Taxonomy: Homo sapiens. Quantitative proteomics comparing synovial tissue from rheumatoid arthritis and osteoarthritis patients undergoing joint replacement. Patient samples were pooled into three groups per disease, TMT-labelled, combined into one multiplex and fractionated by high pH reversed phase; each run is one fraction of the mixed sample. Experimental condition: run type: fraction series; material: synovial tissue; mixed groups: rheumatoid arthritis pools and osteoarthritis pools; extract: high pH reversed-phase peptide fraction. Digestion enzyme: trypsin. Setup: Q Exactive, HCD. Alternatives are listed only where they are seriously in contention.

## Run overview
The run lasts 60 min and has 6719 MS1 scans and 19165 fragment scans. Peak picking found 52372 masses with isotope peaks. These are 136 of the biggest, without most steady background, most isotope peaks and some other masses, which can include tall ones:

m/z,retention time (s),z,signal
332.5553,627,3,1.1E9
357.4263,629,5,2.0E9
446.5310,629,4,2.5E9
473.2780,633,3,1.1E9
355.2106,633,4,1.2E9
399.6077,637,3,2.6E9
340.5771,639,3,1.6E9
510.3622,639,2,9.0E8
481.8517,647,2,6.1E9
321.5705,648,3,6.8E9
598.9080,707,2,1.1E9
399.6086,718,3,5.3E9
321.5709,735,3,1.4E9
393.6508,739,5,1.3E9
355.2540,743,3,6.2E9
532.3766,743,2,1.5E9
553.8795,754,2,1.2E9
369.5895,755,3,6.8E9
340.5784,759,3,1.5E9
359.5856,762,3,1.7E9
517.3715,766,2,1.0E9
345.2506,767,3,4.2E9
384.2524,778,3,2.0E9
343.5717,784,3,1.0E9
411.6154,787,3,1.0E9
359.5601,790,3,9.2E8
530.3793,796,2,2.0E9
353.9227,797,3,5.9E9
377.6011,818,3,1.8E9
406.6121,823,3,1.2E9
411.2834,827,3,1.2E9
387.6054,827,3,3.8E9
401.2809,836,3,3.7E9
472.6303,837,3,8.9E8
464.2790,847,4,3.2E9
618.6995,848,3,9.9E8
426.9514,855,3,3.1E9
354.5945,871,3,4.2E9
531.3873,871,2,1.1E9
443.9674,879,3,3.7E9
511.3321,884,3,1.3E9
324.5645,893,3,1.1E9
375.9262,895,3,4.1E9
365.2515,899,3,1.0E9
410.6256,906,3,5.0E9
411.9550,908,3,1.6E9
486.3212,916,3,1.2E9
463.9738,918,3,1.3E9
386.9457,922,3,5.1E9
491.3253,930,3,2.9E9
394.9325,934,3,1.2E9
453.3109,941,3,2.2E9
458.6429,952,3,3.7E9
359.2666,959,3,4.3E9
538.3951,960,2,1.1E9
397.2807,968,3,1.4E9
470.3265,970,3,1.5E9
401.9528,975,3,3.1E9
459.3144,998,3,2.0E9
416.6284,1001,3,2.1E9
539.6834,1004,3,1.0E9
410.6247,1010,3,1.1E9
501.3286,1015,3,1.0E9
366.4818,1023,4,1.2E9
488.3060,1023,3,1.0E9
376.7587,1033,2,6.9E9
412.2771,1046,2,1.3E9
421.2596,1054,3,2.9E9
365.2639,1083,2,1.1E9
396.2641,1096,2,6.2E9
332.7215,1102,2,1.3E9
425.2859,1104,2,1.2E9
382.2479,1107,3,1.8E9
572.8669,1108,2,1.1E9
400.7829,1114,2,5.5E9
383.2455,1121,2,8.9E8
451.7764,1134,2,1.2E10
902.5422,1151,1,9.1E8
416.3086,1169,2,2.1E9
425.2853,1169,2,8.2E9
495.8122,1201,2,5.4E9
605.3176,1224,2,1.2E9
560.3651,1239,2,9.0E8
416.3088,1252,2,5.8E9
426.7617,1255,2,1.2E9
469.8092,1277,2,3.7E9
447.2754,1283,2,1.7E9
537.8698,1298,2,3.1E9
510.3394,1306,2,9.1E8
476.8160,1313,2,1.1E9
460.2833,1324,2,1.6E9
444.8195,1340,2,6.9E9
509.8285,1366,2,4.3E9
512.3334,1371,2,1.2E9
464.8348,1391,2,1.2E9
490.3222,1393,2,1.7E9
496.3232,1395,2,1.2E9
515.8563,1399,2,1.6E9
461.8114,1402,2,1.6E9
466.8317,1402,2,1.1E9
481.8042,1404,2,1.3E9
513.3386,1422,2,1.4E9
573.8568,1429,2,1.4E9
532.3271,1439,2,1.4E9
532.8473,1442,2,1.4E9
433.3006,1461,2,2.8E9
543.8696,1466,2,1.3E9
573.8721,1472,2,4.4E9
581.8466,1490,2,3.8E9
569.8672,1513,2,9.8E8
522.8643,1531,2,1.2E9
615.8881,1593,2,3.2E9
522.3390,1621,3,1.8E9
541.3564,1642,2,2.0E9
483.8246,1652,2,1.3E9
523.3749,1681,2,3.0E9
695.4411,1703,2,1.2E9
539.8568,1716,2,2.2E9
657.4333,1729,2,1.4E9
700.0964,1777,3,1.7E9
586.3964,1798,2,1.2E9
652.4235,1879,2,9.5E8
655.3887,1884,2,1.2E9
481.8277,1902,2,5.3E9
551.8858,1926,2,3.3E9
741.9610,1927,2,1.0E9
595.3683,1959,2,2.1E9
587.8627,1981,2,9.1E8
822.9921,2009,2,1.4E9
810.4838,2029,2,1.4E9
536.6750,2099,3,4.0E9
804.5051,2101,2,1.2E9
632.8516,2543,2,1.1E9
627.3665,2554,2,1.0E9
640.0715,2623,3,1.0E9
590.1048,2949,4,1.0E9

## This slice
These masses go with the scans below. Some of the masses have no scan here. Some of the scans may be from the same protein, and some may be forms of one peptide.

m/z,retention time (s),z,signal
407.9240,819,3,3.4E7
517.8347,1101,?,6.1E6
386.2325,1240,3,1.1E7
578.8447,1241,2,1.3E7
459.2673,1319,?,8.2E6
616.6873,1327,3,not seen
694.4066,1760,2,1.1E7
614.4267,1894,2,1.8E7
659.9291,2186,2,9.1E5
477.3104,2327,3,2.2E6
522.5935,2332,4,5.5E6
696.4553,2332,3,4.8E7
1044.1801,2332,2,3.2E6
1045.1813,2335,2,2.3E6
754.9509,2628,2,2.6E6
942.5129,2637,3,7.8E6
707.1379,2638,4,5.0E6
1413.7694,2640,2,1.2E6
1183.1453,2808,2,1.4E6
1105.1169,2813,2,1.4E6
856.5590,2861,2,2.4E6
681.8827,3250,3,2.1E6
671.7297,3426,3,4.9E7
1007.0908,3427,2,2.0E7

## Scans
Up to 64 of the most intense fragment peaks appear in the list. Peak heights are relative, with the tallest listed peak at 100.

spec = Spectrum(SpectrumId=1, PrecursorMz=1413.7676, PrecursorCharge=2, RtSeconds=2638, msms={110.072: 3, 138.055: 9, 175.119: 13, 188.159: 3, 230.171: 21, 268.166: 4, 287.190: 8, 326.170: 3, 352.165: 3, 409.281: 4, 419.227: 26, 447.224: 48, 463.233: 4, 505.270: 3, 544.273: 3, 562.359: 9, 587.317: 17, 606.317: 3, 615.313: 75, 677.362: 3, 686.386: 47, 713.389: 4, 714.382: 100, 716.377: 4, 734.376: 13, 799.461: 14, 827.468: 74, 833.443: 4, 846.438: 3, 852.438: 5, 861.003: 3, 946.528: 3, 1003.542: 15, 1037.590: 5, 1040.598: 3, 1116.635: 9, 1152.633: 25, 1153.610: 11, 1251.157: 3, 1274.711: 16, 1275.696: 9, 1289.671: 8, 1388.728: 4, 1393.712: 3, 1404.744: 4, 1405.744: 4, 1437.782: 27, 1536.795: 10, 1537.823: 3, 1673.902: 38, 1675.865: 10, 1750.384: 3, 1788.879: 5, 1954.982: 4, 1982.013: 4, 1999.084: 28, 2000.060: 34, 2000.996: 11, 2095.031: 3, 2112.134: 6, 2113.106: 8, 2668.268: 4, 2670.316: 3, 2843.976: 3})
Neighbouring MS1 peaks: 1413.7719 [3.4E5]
Call: (+229.16)-GC(+57.02)PAVLPIDHVYGTLGIVGATTTQR via the M+1 peak - 99%
Source protein: Periostin (POSTN, Q15063)
Peak annotations: {"110.072": "imm. H", "175.119": "y1+", "230.171": "tag ion", "268.166": "internal-PAV", "287.190": "b1+", "326.170": "internal-PID", "419.227": "a2+", "447.224": "b2+", "505.270": "y4+", "544.273": "b3+", "587.317": "a4+", "606.317": "y5+", "615.313": "b4+", "677.362": "y6+", "686.386": "a5+", "714.382": "b5+", "716.377": "y7-H2O+", "734.376": "y7+", "827.468": "b6+", "833.443": "y8+", "846.438": "b14-H2O++", "946.528": "y9+", "1003.542": "y10+", "1037.590": "b8+", "1116.635": "y11+", "1152.633": "b9+", "1274.711": "y13+", "1289.671": "b10+", "1388.728": "b11+", "1404.744": "precursor-NH3++", "1437.782": "y14+", "1673.902": "y16+", "1982.013": "y19-NH3+", "1999.084": "y19+", "2112.134": "y20+"}

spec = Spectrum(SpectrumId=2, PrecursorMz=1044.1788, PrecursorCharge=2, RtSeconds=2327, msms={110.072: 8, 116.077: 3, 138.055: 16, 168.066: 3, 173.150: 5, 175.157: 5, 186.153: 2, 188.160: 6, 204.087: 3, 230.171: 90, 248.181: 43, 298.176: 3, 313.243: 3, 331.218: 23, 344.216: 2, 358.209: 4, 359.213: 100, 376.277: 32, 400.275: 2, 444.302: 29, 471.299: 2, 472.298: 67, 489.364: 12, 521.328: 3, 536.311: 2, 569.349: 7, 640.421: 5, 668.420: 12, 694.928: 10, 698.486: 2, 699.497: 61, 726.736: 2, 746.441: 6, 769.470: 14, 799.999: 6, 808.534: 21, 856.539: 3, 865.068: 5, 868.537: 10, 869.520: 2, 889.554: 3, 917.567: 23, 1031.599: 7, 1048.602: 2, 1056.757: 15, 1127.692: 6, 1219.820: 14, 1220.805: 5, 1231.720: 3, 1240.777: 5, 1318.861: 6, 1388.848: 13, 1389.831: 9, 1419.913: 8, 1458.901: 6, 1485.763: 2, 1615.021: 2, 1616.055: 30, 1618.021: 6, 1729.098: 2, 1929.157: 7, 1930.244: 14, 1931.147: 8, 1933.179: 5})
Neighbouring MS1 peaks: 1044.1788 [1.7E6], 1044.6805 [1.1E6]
Call: (+229.16)-EIPVTVYK(+229.16)PIIK(+229.16) - 99%
Source protein: a variant or close relative of Periostin (POSTN, Q15063)
Peak annotations: {"230.171": "tag ion", "298.176": "internal-PVT", "331.218": "a1+", "359.213": "b1+", "376.277": "y1+", "444.302": "a2+", "472.298": "b2+", "489.364": "y2+", "521.328": "internal-YK(+229.16)", "569.349": "b3+", "640.421": "a4+", "668.420": "b4+", "694.928": "b8++", "699.497": "y4+", "769.470": "b5+", "799.999": "b10++", "808.534": "y10++", "856.539": "b11++", "865.068": "y11++", "868.537": "b6+", "917.567": "internal-PVTVYK(+229.16)", "1031.599": "b7+", "1056.757": "y5+", "1219.820": "y6+", "1388.848": "b8+", "1616.055": "y10+"}

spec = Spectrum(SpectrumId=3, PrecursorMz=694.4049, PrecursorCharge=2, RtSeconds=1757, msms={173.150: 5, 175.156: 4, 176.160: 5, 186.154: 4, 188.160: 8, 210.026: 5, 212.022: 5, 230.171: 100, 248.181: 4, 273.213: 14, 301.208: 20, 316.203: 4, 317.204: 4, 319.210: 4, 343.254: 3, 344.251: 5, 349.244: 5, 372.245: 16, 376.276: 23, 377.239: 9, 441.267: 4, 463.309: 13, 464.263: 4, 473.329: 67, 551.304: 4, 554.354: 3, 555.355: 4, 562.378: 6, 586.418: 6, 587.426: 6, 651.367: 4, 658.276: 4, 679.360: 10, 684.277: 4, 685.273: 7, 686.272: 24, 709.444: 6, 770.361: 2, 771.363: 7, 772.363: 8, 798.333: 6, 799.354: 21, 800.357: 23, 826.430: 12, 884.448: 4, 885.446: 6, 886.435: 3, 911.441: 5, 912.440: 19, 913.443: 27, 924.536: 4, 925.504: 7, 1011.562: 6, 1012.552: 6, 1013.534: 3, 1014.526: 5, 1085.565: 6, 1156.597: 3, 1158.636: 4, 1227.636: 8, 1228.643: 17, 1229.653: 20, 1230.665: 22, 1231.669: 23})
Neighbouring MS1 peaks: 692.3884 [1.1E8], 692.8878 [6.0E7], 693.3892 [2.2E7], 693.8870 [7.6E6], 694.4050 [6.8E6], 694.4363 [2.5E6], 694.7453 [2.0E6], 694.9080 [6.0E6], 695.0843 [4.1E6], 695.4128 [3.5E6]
Call: (+229.16)-FSSQFVSK(+229.16) - 99%
Source protein: SUN domain-containing protein 1 (SUN1, O94901)
Peak annotations: {"230.171": "tag ion", "349.244": "a1+", "376.276": "y1+", "377.239": "b1+", "463.309": "y2+", "551.304": "b3+", "562.378": "y3+", "651.367": "a4+", "679.360": "b4+", "709.444": "y4+", "826.430": "b5+", "924.536": "y6+", "925.504": "b6+", "1011.562": "y7+"}

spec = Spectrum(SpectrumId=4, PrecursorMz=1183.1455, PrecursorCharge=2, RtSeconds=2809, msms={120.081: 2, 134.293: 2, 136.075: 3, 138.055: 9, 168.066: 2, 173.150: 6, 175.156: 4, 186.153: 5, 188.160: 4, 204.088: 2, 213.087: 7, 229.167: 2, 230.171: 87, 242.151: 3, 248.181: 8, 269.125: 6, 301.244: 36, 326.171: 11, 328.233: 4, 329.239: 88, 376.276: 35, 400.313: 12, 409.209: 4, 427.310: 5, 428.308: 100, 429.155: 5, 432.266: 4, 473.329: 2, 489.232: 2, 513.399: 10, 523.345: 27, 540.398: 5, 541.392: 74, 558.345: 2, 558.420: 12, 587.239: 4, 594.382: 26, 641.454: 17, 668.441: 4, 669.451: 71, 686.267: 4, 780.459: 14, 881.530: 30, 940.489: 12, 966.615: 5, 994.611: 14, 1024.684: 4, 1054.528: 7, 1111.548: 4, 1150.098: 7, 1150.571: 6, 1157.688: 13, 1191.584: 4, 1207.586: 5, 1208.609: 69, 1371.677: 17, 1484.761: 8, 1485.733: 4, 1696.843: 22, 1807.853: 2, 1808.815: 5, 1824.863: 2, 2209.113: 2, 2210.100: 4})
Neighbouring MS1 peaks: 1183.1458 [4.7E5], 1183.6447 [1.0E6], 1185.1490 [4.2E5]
Call: (+229.16)-VVIQPDIYPGNC(+57.02)WAFK(+229.16) - 99%
Source protein: SUN domain-containing protein 1 (SUN1, O94901)
Peak annotations: {"120.081": "imm. F", "136.075": "imm. Y", "213.087": "internal-PD", "230.171": "tag ion", "242.151": "internal-IQ", "269.125": "internal-PGN", "301.244": "a1+", "326.171": "internal-PDI", "329.239": "b1+", "376.276": "y1+", "400.313": "a2+", "428.308": "b2+", "429.155": "internal-PGNC(+57.02)", "489.232": "internal-PDIY", "513.399": "a3+", "523.345": "y2+", "541.392": "b3+", "594.382": "y3+", "641.454": "a4+", "669.451": "b4+", "780.459": "y4+", "881.530": "b6+", "940.489": "y5+", "966.615": "a7+", "994.611": "b7+", "1054.528": "y6+", "1111.548": "y7+", "1157.688": "b8+", "1191.584": "y8-NH3+", "1208.609": "y8+", "1371.677": "y9+", "1484.761": "y10+", "1696.843": "y12+", "1807.853": "y13-NH3+"}

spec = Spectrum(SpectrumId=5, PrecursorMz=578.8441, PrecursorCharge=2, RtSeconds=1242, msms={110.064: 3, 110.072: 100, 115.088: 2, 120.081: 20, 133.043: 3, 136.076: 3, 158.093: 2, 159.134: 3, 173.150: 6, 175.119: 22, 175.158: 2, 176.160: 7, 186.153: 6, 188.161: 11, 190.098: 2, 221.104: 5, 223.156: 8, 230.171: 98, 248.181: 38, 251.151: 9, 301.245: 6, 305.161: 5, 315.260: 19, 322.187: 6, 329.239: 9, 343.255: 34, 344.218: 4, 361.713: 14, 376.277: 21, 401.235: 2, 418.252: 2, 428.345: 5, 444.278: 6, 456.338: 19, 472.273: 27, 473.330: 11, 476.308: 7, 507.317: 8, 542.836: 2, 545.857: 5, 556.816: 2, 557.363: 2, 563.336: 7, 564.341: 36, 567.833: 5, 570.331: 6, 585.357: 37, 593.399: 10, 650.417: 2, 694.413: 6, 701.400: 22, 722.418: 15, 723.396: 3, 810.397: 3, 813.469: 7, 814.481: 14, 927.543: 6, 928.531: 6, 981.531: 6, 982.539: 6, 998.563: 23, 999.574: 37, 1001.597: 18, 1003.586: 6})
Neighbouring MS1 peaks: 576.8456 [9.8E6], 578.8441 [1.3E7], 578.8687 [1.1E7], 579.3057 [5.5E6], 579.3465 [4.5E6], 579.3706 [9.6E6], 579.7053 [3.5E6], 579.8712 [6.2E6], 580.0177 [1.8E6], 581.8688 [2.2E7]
Call: (+229.16)-NGAIHIFR - 99%
Source protein: Periostin (POSTN, Q15063)
Peak annotations: {"110.072": "imm. H", "120.081": "imm. F", "158.093": "y1-NH3+", "175.119": "y1+", "230.171": "tag ion", "305.161": "y2-NH3+", "322.187": "y2+", "344.218": "b1+", "361.713": "b5++", "401.235": "b2+", "418.252": "b6++", "444.278": "a3+", "472.273": "b3+", "557.363": "a4+", "570.331": "precursor-NH3++", "585.357": "b4+", "722.418": "b5+", "813.469": "y7+"}

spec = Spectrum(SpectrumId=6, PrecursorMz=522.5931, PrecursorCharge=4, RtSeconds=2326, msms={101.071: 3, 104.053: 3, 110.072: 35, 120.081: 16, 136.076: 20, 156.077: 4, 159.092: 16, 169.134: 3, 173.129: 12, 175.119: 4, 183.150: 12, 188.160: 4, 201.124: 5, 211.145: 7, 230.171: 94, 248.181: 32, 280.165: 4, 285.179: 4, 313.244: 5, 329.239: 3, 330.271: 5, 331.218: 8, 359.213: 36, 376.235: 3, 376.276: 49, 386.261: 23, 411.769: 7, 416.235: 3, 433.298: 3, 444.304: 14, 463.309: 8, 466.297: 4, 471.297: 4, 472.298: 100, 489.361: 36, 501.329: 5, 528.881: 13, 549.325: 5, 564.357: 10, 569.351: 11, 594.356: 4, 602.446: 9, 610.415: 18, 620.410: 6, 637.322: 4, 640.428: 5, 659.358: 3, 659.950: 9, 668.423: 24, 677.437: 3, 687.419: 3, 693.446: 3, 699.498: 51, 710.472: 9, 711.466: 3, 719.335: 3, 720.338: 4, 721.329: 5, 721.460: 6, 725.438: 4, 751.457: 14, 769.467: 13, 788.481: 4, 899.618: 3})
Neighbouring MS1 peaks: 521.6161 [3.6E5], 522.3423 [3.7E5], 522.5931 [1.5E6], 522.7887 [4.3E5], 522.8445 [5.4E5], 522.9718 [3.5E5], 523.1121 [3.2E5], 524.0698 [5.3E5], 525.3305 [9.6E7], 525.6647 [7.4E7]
Same neutral mass as scan 2, in a different charge state and at about the same time. Shared peaks include that scan's b1+, b2+, b3+, b4+, b5+, y1+, y2+ and y4+.
Call: (+229.16)-EIPVTVYK(+229.16)PIIK(+229.16) - 99%
Source protein: a variant or close relative of Periostin (POSTN, Q15063)
Peak annotations: {"136.076": "imm. Y", "173.129": "internal-VT-CO", "183.150": "internal-IP-CO", "201.124": "internal-VT", "211.145": "internal-IP", "230.171": "tag ion", "331.218": "a1+", "359.213": "b1+", "376.276": "y1+", "444.304": "a2+", "472.298": "b2+", "489.361": "y2+", "528.881": "y5++", "569.351": "b3+", "602.446": "y3+", "610.415": "y6++", "640.428": "a4+", "659.950": "y7++", "668.423": "b4+", "699.498": "y4+", "710.472": "y8++", "751.457": "b5-H2O+", "769.467": "b5+"}

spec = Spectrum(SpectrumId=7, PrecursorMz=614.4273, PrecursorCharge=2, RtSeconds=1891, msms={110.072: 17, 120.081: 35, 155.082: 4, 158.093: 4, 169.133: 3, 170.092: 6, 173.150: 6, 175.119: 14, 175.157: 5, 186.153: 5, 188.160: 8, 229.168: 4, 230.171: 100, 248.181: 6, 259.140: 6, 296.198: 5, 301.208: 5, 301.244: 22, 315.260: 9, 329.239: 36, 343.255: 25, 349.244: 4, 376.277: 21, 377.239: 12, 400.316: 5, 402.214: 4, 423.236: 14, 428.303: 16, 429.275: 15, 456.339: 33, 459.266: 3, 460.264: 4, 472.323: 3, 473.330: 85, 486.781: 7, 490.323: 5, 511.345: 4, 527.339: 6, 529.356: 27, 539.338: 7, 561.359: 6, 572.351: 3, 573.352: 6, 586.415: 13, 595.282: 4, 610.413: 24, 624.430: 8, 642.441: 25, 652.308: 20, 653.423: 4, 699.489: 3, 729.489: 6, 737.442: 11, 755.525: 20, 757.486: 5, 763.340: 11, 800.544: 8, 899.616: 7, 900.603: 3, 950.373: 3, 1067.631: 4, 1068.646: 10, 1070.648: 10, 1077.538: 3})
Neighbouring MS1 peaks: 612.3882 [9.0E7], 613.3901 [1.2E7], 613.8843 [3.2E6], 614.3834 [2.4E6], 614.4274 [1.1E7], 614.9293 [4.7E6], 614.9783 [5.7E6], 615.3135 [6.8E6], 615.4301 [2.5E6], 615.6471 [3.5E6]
Call: (+229.16)-VVTIIPK(+229.16) - 99%
Source protein: Armadillo repeat-containing protein 10 (ARMC10, Q8N2F6)
Peak annotations: {"230.171": "tag ion", "301.244": "a1+", "329.239": "b1+", "376.277": "y1+", "400.316": "a2+", "473.330": "y2+", "511.345": "b3-H2O+", "529.356": "b3+", "586.415": "y3+", "624.430": "b4-H2O+", "642.441": "b4+", "755.525": "b5+", "800.544": "y5+", "899.616": "y6+"}

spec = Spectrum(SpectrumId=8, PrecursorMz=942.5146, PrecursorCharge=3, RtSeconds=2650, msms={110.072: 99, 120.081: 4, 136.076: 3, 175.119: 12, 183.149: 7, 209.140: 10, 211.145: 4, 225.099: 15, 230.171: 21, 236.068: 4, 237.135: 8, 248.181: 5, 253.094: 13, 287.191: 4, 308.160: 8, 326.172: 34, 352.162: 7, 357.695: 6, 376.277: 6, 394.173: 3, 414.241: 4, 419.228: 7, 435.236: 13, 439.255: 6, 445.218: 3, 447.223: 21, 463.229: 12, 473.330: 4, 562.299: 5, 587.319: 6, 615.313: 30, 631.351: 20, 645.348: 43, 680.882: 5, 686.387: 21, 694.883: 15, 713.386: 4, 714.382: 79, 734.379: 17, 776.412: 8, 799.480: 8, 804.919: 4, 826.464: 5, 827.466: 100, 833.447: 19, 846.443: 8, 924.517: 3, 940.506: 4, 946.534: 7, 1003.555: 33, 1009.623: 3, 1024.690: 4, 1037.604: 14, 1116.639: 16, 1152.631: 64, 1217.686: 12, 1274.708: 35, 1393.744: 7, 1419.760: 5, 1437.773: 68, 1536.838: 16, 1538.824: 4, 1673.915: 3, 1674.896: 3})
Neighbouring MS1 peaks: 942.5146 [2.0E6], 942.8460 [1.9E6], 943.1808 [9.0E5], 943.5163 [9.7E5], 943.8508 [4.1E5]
Call: (+229.16)-GC(+57.02)PAVLPIDHVYGTLGIVGATTTQR - 99%
Source protein: Periostin (POSTN, Q15063)
Peak annotations: {"110.072": "imm. H", "136.076": "imm. Y", "175.119": "y1+", "183.149": "internal-LP-CO", "209.140": "internal-HV-CO", "211.145": "internal-LP", "225.099": "internal-DH-CO", "230.171": "tag ion", "237.135": "internal-HV", "253.094": "internal-DH", "287.191": "b1+", "326.172": "internal-PID", "352.162": "internal-DHV", "419.228": "a2+", "439.255": "internal-LPID", "447.223": "b2+", "463.229": "internal-PIDH", "562.299": "internal-PIDHV", "587.319": "a4+", "615.313": "b4+", "645.348": "b10++", "686.387": "a5+", "694.883": "b11++", "714.382": "b5+", "734.379": "y7+", "776.412": "b12++", "804.919": "b13++", "827.466": "b6+", "833.447": "y8+", "846.443": "b14-H2O++", "924.517": "b7+", "940.506": "b16++", "946.534": "y9+", "1003.555": "y10+", "1037.604": "b8+", "1116.639": "y11+", "1152.631": "b9+", "1217.686": "y12+", "1274.708": "y13+", "1419.760": "y14-H2O+", "1437.773": "y14+", "1536.838": "y15+"}

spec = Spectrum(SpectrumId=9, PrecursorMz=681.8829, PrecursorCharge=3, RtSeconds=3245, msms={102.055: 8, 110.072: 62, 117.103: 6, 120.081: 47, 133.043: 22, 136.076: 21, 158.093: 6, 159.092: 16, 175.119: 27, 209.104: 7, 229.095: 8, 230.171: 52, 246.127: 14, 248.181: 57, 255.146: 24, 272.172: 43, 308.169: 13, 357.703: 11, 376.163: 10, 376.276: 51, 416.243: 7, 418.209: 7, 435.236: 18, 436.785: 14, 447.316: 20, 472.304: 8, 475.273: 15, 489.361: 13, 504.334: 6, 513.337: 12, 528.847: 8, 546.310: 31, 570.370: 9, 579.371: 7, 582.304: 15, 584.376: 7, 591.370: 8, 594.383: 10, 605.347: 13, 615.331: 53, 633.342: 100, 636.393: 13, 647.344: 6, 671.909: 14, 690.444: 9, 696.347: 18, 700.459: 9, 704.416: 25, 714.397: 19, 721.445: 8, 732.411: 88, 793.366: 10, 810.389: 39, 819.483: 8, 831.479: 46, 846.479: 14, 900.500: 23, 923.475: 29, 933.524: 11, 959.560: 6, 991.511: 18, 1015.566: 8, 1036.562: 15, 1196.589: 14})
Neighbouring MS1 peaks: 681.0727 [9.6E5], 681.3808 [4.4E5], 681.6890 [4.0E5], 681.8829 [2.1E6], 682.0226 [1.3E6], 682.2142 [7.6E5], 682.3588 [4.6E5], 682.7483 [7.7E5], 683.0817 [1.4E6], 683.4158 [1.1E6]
Call: unassigned
Part of the spectrum fits: (+229.16)-ITFVENVATLQFAK(+229.16), charge 3, m/z 680.41; its peaks: y1+ 376.276, y2+ 447.316, b3+ 591.370, y3+ 594.383, b4+ 690.444, b5+ 819.483, b6+ 933.524

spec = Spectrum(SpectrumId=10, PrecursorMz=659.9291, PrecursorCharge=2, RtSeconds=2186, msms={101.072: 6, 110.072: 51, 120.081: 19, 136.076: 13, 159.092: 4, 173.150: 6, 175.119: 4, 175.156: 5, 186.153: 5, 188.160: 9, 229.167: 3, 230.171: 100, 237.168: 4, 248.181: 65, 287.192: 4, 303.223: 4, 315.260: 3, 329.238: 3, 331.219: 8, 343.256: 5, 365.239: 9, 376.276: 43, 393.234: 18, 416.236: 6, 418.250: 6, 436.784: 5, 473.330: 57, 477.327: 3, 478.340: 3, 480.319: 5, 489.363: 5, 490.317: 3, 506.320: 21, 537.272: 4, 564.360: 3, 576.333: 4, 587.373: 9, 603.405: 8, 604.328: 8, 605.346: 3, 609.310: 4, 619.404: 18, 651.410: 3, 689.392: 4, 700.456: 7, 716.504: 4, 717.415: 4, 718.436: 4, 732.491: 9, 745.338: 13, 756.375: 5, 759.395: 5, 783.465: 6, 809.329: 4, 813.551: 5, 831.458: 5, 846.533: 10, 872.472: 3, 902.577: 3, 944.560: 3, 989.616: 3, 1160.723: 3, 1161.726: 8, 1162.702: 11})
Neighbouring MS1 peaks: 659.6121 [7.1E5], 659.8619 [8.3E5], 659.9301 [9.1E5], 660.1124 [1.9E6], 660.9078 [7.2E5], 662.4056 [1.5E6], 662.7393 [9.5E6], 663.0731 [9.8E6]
Call: (+229.16)-YLLLNPK(+229.16) - 98%
Source protein: Transcription elongation regulator 1 (TCERG1, O14776)
Peak annotations: {"136.076": "imm. Y", "230.171": "tag ion", "365.239": "a1+", "376.276": "y1+", "393.234": "b1+", "473.330": "y2+", "506.320": "b2+", "587.373": "y3+", "619.404": "b3+", "700.456": "y4+", "732.491": "b4+", "846.533": "b5+"}

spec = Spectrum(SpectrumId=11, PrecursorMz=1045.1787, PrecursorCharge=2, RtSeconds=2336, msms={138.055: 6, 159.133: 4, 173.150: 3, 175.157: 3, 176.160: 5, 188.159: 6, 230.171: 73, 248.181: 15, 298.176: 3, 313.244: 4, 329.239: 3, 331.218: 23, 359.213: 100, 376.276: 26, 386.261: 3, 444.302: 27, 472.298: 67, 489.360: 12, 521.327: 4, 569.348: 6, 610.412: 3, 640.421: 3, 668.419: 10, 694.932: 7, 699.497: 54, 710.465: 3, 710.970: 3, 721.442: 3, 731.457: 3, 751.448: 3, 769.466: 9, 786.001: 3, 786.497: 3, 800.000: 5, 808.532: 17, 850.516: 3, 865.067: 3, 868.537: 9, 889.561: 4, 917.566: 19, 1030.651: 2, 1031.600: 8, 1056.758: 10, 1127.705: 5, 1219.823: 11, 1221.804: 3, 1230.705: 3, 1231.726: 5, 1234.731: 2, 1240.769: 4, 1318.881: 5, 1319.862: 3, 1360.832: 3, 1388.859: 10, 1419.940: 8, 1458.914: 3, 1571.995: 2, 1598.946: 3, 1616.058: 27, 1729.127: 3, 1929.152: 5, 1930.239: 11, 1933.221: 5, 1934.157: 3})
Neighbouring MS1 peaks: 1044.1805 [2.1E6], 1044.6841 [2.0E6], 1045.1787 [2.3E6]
Call: (+229.16)-EIPVTVYK(+229.16)PIIK(+229.16) via the M+2 peak - 99%
Source protein: a variant or close relative of Periostin (POSTN, Q15063)
Peak annotations: {"230.171": "tag ion", "298.176": "internal-PVT", "331.218": "a1+", "359.213": "b1+", "376.276": "y1+", "444.302": "a2+", "472.298": "b2+", "489.360": "y2+", "521.327": "internal-YK(+229.16)", "569.348": "b3+", "610.412": "y6++", "640.421": "a4+", "668.419": "b4+", "694.932": "b8++", "699.497": "y4+", "710.465": "y8++", "710.970": "y8++ isotope", "721.442": "internal-TVYK(+229.16)", "751.448": "b5-H2O+", "769.466": "b5+", "800.000": "b10++", "808.532": "y10++", "850.516": "b6-H2O+", "865.067": "y11++", "868.537": "b6+", "917.566": "internal-PVTVYK(+229.16)", "1031.600": "b7+", "1056.758": "y5+", "1219.823": "y6+", "1318.881": "y7+", "1388.859": "b8+", "1419.940": "y8+", "1616.058": "y10+", "1729.127": "y11+"}

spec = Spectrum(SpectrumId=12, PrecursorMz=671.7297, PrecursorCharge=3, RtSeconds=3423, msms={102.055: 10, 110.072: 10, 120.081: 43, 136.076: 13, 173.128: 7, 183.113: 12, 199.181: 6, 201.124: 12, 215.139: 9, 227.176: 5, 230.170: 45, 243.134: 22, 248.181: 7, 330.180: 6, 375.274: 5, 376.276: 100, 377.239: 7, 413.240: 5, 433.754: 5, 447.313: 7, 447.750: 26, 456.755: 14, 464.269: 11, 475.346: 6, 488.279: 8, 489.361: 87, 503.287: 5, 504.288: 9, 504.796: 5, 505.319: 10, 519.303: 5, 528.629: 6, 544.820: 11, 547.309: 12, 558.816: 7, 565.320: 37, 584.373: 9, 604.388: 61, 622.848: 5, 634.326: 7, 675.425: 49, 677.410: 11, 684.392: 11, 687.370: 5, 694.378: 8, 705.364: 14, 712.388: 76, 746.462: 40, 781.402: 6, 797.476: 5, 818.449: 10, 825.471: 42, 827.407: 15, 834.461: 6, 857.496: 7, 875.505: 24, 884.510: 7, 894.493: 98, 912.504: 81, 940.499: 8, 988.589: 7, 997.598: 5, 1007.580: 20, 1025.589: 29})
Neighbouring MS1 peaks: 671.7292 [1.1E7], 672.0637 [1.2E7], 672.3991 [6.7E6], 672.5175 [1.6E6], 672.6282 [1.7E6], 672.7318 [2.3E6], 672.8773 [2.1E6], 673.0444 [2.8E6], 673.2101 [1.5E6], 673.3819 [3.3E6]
Call: (+229.16)-FSTFLSLLEAADLK(+229.16) - 99%
Source protein: Periostin (POSTN, Q15063)
Peak annotations: {"102.055": "imm. E", "120.081": "imm. F", "173.128": "internal-LS-CO", "183.113": "internal-LS-H2O", "199.181": "internal-LL-CO", "201.124": "internal-LS", "215.139": "internal-LE-CO", "227.176": "internal-LL", "230.170": "tag ion", "243.134": "internal-LE", "376.276": "y1+", "377.239": "b1+", "464.269": "b2+", "489.361": "y2+", "547.309": "b3-H2O+", "565.320": "b3+", "604.388": "y3+", "675.425": "y4+", "684.392": "a4+", "694.378": "b4-H2O+", "712.388": "b4+", "746.462": "y5+", "797.476": "a5+", "825.471": "b5+", "857.496": "y6-H2O+", "875.505": "y6+", "884.510": "a6+", "894.493": "b6-H2O+", "912.504": "b6+", "988.589": "y7+", "997.598": "a7+", "1007.580": "b7-H2O+", "1025.589": "b7+"}

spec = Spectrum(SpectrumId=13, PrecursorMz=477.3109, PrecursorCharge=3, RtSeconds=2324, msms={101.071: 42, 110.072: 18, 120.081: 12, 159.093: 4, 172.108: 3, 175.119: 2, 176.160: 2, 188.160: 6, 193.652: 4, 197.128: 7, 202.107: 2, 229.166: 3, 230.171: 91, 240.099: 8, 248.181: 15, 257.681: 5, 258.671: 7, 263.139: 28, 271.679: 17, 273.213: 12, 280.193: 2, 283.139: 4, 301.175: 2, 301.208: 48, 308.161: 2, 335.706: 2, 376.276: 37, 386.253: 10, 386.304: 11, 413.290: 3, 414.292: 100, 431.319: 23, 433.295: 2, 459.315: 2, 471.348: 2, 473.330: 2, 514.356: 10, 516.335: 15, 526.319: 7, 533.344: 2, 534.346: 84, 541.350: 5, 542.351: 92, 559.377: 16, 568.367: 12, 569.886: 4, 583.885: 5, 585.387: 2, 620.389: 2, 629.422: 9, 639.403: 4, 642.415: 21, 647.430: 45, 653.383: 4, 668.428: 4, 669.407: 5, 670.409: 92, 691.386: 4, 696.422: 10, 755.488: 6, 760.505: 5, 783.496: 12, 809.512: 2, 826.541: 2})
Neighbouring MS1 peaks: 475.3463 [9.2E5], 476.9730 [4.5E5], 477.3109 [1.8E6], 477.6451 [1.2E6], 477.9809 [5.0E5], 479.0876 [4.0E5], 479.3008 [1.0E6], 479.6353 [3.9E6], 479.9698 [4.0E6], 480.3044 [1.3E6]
Call: (+229.16)-ALQQILGTK(+229.16) - 99%
Source protein: Periostin (POSTN, Q15063)
Peak annotations: {"101.071": "imm. Q", "230.171": "tag ion", "258.671": "y3-H2O++", "273.213": "a1+", "301.208": "b1+", "376.276": "y1+", "414.292": "b2+", "459.315": "y2-H2O+", "514.356": "a3+", "516.335": "y3-H2O+", "534.346": "y3+", "542.351": "b3+", "629.422": "y4-H2O+", "642.415": "a4+", "647.430": "y4+", "653.383": "b4-NH3+", "670.409": "b4+", "783.496": "b5+"}

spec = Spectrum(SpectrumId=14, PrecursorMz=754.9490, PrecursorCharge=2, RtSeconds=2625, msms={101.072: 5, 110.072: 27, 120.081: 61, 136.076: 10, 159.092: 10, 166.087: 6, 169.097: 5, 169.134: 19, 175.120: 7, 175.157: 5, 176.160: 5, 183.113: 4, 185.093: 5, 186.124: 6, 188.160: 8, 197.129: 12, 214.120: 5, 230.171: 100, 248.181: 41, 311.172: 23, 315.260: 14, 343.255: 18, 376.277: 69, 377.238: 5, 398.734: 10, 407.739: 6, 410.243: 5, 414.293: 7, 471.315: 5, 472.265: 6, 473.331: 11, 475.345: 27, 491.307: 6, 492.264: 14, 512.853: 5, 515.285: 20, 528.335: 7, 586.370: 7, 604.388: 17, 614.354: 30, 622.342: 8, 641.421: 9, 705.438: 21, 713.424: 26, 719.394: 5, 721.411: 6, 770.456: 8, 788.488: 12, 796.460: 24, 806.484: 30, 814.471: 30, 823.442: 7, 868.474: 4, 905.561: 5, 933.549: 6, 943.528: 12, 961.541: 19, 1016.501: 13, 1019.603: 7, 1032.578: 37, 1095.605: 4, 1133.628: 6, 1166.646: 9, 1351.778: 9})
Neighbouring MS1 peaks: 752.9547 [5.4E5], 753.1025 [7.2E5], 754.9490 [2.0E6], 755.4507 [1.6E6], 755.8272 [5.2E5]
Call: (+229.16)-IAGGLFVMDK(+229.16) - 99%
Source protein: Polypeptide N-acetylgalactosaminyltransferase 2 (GALNT2, Q10471)
Peak annotations: {"120.081": "imm. F", "230.171": "tag ion", "315.260": "a1+", "343.255": "b1+", "376.277": "y1+", "414.293": "b2+", "471.315": "b3+", "491.307": "y2+", "528.335": "b4+", "622.342": "y3+", "641.421": "b5+", "721.411": "y4+", "788.488": "b6+", "868.474": "y5+", "1095.605": "y8+", "1133.628": "b9+", "1166.646": "y9+"}

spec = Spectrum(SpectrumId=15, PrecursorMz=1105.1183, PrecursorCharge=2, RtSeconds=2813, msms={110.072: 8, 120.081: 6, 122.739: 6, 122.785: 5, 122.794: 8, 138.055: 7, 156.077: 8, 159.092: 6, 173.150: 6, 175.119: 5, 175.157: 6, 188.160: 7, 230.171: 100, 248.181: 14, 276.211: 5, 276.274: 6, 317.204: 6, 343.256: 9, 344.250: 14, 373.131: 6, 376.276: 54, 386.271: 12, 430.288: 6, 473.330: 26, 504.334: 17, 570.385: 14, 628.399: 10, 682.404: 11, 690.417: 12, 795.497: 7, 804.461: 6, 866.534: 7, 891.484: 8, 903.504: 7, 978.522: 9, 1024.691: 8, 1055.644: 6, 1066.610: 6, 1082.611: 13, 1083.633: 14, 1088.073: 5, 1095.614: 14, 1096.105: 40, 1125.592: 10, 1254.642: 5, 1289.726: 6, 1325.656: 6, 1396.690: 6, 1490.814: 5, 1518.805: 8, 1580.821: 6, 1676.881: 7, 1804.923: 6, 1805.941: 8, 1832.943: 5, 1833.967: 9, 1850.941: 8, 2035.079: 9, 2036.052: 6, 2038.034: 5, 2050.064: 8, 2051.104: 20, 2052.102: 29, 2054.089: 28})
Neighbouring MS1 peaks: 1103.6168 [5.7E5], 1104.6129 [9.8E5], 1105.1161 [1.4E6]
Call: (+229.16)-RLEALAAEFSSNWQK(+229.16) via the M+1 peak - 99%
Source protein: SUN domain-containing protein 2 (SUN2, Q9UH99)
Peak annotations: {"120.081": "imm. F", "159.092": "imm. W", "230.171": "tag ion", "376.276": "y1+", "386.271": "b1+", "504.334": "y2+", "628.399": "b3+", "682.404": "b4-NH3+", "690.417": "y3+", "795.497": "b5-NH3+", "804.461": "y4+", "866.534": "b6-NH3+", "891.484": "y5+", "978.522": "y6+", "1055.644": "a8+", "1066.610": "b8-NH3+", "1083.633": "b8+", "1095.614": "precursor-H2O++", "1096.105": "precursor-NH3++", "1125.592": "y7+", "1254.642": "y8+", "1325.656": "y9+", "1396.690": "y10+", "1490.814": "a12+", "1518.805": "b12+", "1580.821": "y12+", "1804.923": "y14-H2O+", "1805.941": "y14-NH3+", "1832.943": "b14+"}

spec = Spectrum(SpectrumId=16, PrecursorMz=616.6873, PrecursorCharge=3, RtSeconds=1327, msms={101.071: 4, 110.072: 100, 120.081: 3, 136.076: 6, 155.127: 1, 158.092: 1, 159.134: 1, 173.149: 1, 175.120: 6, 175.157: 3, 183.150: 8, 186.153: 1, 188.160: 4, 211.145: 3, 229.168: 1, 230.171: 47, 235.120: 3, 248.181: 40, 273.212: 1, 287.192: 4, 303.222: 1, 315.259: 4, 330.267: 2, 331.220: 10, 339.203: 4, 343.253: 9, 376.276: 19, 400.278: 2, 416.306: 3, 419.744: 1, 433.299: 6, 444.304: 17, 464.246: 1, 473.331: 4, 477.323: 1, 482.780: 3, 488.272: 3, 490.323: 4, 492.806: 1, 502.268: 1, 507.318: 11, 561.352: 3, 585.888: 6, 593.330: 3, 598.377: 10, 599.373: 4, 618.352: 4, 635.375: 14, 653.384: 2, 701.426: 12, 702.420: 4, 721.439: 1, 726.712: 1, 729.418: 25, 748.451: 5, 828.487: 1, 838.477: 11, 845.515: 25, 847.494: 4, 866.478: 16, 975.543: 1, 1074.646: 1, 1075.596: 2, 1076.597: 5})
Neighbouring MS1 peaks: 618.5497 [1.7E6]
Call: (+229.16)-TLPGMHHPIQMK(+229.16) - 99%
Source protein: CUGBP Elav-like family member 2 (CELF2, O95319)
Peak annotations: {"101.071": "imm. Q", "110.072": "imm. H", "183.150": "internal-LP-CO", "211.145": "internal-LP", "230.171": "tag ion", "235.120": "internal-HP", "303.222": "a1+", "331.220": "b1+", "339.203": "internal-PIQ", "376.276": "y1+", "416.306": "a2+", "444.304": "b2+", "502.268": "b7++", "507.318": "y2+", "598.377": "b4+", "618.352": "y3-NH3+", "635.375": "y3+", "701.426": "a5+", "729.418": "b5+", "828.487": "y5-NH3+", "838.477": "a6+", "845.515": "y5+", "866.478": "b6+"}

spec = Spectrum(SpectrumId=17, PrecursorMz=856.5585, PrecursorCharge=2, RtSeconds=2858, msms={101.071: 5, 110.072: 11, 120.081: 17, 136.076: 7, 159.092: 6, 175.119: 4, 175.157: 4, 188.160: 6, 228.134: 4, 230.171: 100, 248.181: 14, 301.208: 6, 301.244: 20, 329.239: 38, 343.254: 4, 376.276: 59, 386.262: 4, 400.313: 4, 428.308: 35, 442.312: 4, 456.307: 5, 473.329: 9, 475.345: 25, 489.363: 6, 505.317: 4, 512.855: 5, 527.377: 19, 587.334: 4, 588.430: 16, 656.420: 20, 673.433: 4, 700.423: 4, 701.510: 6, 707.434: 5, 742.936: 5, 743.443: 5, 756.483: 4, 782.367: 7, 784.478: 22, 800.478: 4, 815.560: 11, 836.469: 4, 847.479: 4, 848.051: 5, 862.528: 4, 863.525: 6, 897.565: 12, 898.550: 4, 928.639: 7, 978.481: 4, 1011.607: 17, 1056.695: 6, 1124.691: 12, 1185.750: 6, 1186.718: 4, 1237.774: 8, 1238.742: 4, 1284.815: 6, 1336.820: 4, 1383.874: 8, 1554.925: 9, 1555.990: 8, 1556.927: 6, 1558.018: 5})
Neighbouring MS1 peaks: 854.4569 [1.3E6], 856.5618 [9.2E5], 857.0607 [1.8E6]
Call: (+229.16)-VVVEQLNLLVK(+229.16) - 99%
Source protein: Mannose-6-phosphate isomerase (MPI, P34949)
Peak annotations: {"101.071": "imm. Q", "228.134": "internal-LN", "230.171": "tag ion", "301.244": "a1+", "329.239": "b1+", "376.276": "y1+", "400.313": "a2+", "428.308": "b2+", "456.307": "y6-NH3++", "475.345": "y2+", "527.377": "b3+", "588.430": "y3+", "656.420": "b4+", "701.510": "y4+", "756.483": "a5+", "784.478": "b5+", "815.560": "y5+", "848.051": "precursor-NH3++", "897.565": "b6+", "928.639": "y6+", "1011.607": "b7+", "1056.695": "y7+", "1124.691": "b8+", "1185.750": "y8+", "1237.774": "b9+", "1284.815": "y9+", "1383.874": "y10+"}

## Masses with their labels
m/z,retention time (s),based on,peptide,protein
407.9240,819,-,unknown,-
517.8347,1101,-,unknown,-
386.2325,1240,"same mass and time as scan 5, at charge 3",(+229.16)-NGAIHIFR,POSTN
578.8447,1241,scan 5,(+229.16)-NGAIHIFR,POSTN
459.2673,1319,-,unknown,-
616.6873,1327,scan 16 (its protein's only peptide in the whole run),(+229.16)-TLPGMHHPIQMK(+229.16),CELF2 (rests on one peptide)
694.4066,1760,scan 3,(+229.16)-FSSQFVSK(+229.16),SUN1
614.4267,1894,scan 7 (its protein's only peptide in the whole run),(+229.16)-VVTIIPK(+229.16),ARMC10 (rests on one peptide)
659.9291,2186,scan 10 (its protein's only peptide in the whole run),(+229.16)-YLLLNPK(+229.16),TCERG1 (rests on one peptide)
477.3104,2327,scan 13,(+229.16)-ALQQILGTK(+229.16),POSTN
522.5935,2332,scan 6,(+229.16)-EIPVTVYK(+229.16)PIIK(+229.16),a variant or close relative of POSTN
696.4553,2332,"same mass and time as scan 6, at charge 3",(+229.16)-EIPVTVYK(+229.16)PIIK(+229.16),a variant or close relative of POSTN
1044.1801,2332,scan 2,(+229.16)-EIPVTVYK(+229.16)PIIK(+229.16),a variant or close relative of POSTN
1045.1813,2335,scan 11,(+229.16)-EIPVTVYK(+229.16)PIIK(+229.16) via the M+2 peak,a variant or close relative of POSTN
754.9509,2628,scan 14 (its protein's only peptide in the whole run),(+229.16)-IAGGLFVMDK(+229.16),GALNT2 (rests on one peptide)
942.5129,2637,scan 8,(+229.16)-GC(+57.02)PAVLPIDHVYGTLGIVGATTTQR,POSTN
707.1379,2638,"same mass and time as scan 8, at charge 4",(+229.16)-GC(+57.02)PAVLPIDHVYGTLGIVGATTTQR,POSTN
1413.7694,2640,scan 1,(+229.16)-GC(+57.02)PAVLPIDHVYGTLGIVGATTTQR via the M+1 peak,POSTN
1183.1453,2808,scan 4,(+229.16)-VVIQPDIYPGNC(+57.02)WAFK(+229.16),SUN1
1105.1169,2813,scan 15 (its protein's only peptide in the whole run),(+229.16)-RLEALAAEFSSNWQK(+229.16) via the M+1 peak,SUN2 (rests on one peptide)
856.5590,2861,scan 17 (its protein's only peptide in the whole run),(+229.16)-VVVEQLNLLVK(+229.16),MPI (rests on one peptide)
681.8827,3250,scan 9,unknown,-
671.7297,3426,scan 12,(+229.16)-FSTFLSLLEAADLK(+229.16),POSTN
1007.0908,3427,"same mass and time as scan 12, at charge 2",(+229.16)-FSTFLSLLEAADLK(+229.16),POSTN

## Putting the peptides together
- Scans 1, 2, 5, 6, 8, 11, 12 and 13: 5 peptides of Periostin (POSTN, Q15063) or of its close relatives.
- Scans 3 and 4: 2 peptides of SUN domain-containing protein 1 (SUN1, O94901). These scans cover residues 537-544 and 657-672 of its 785 residues.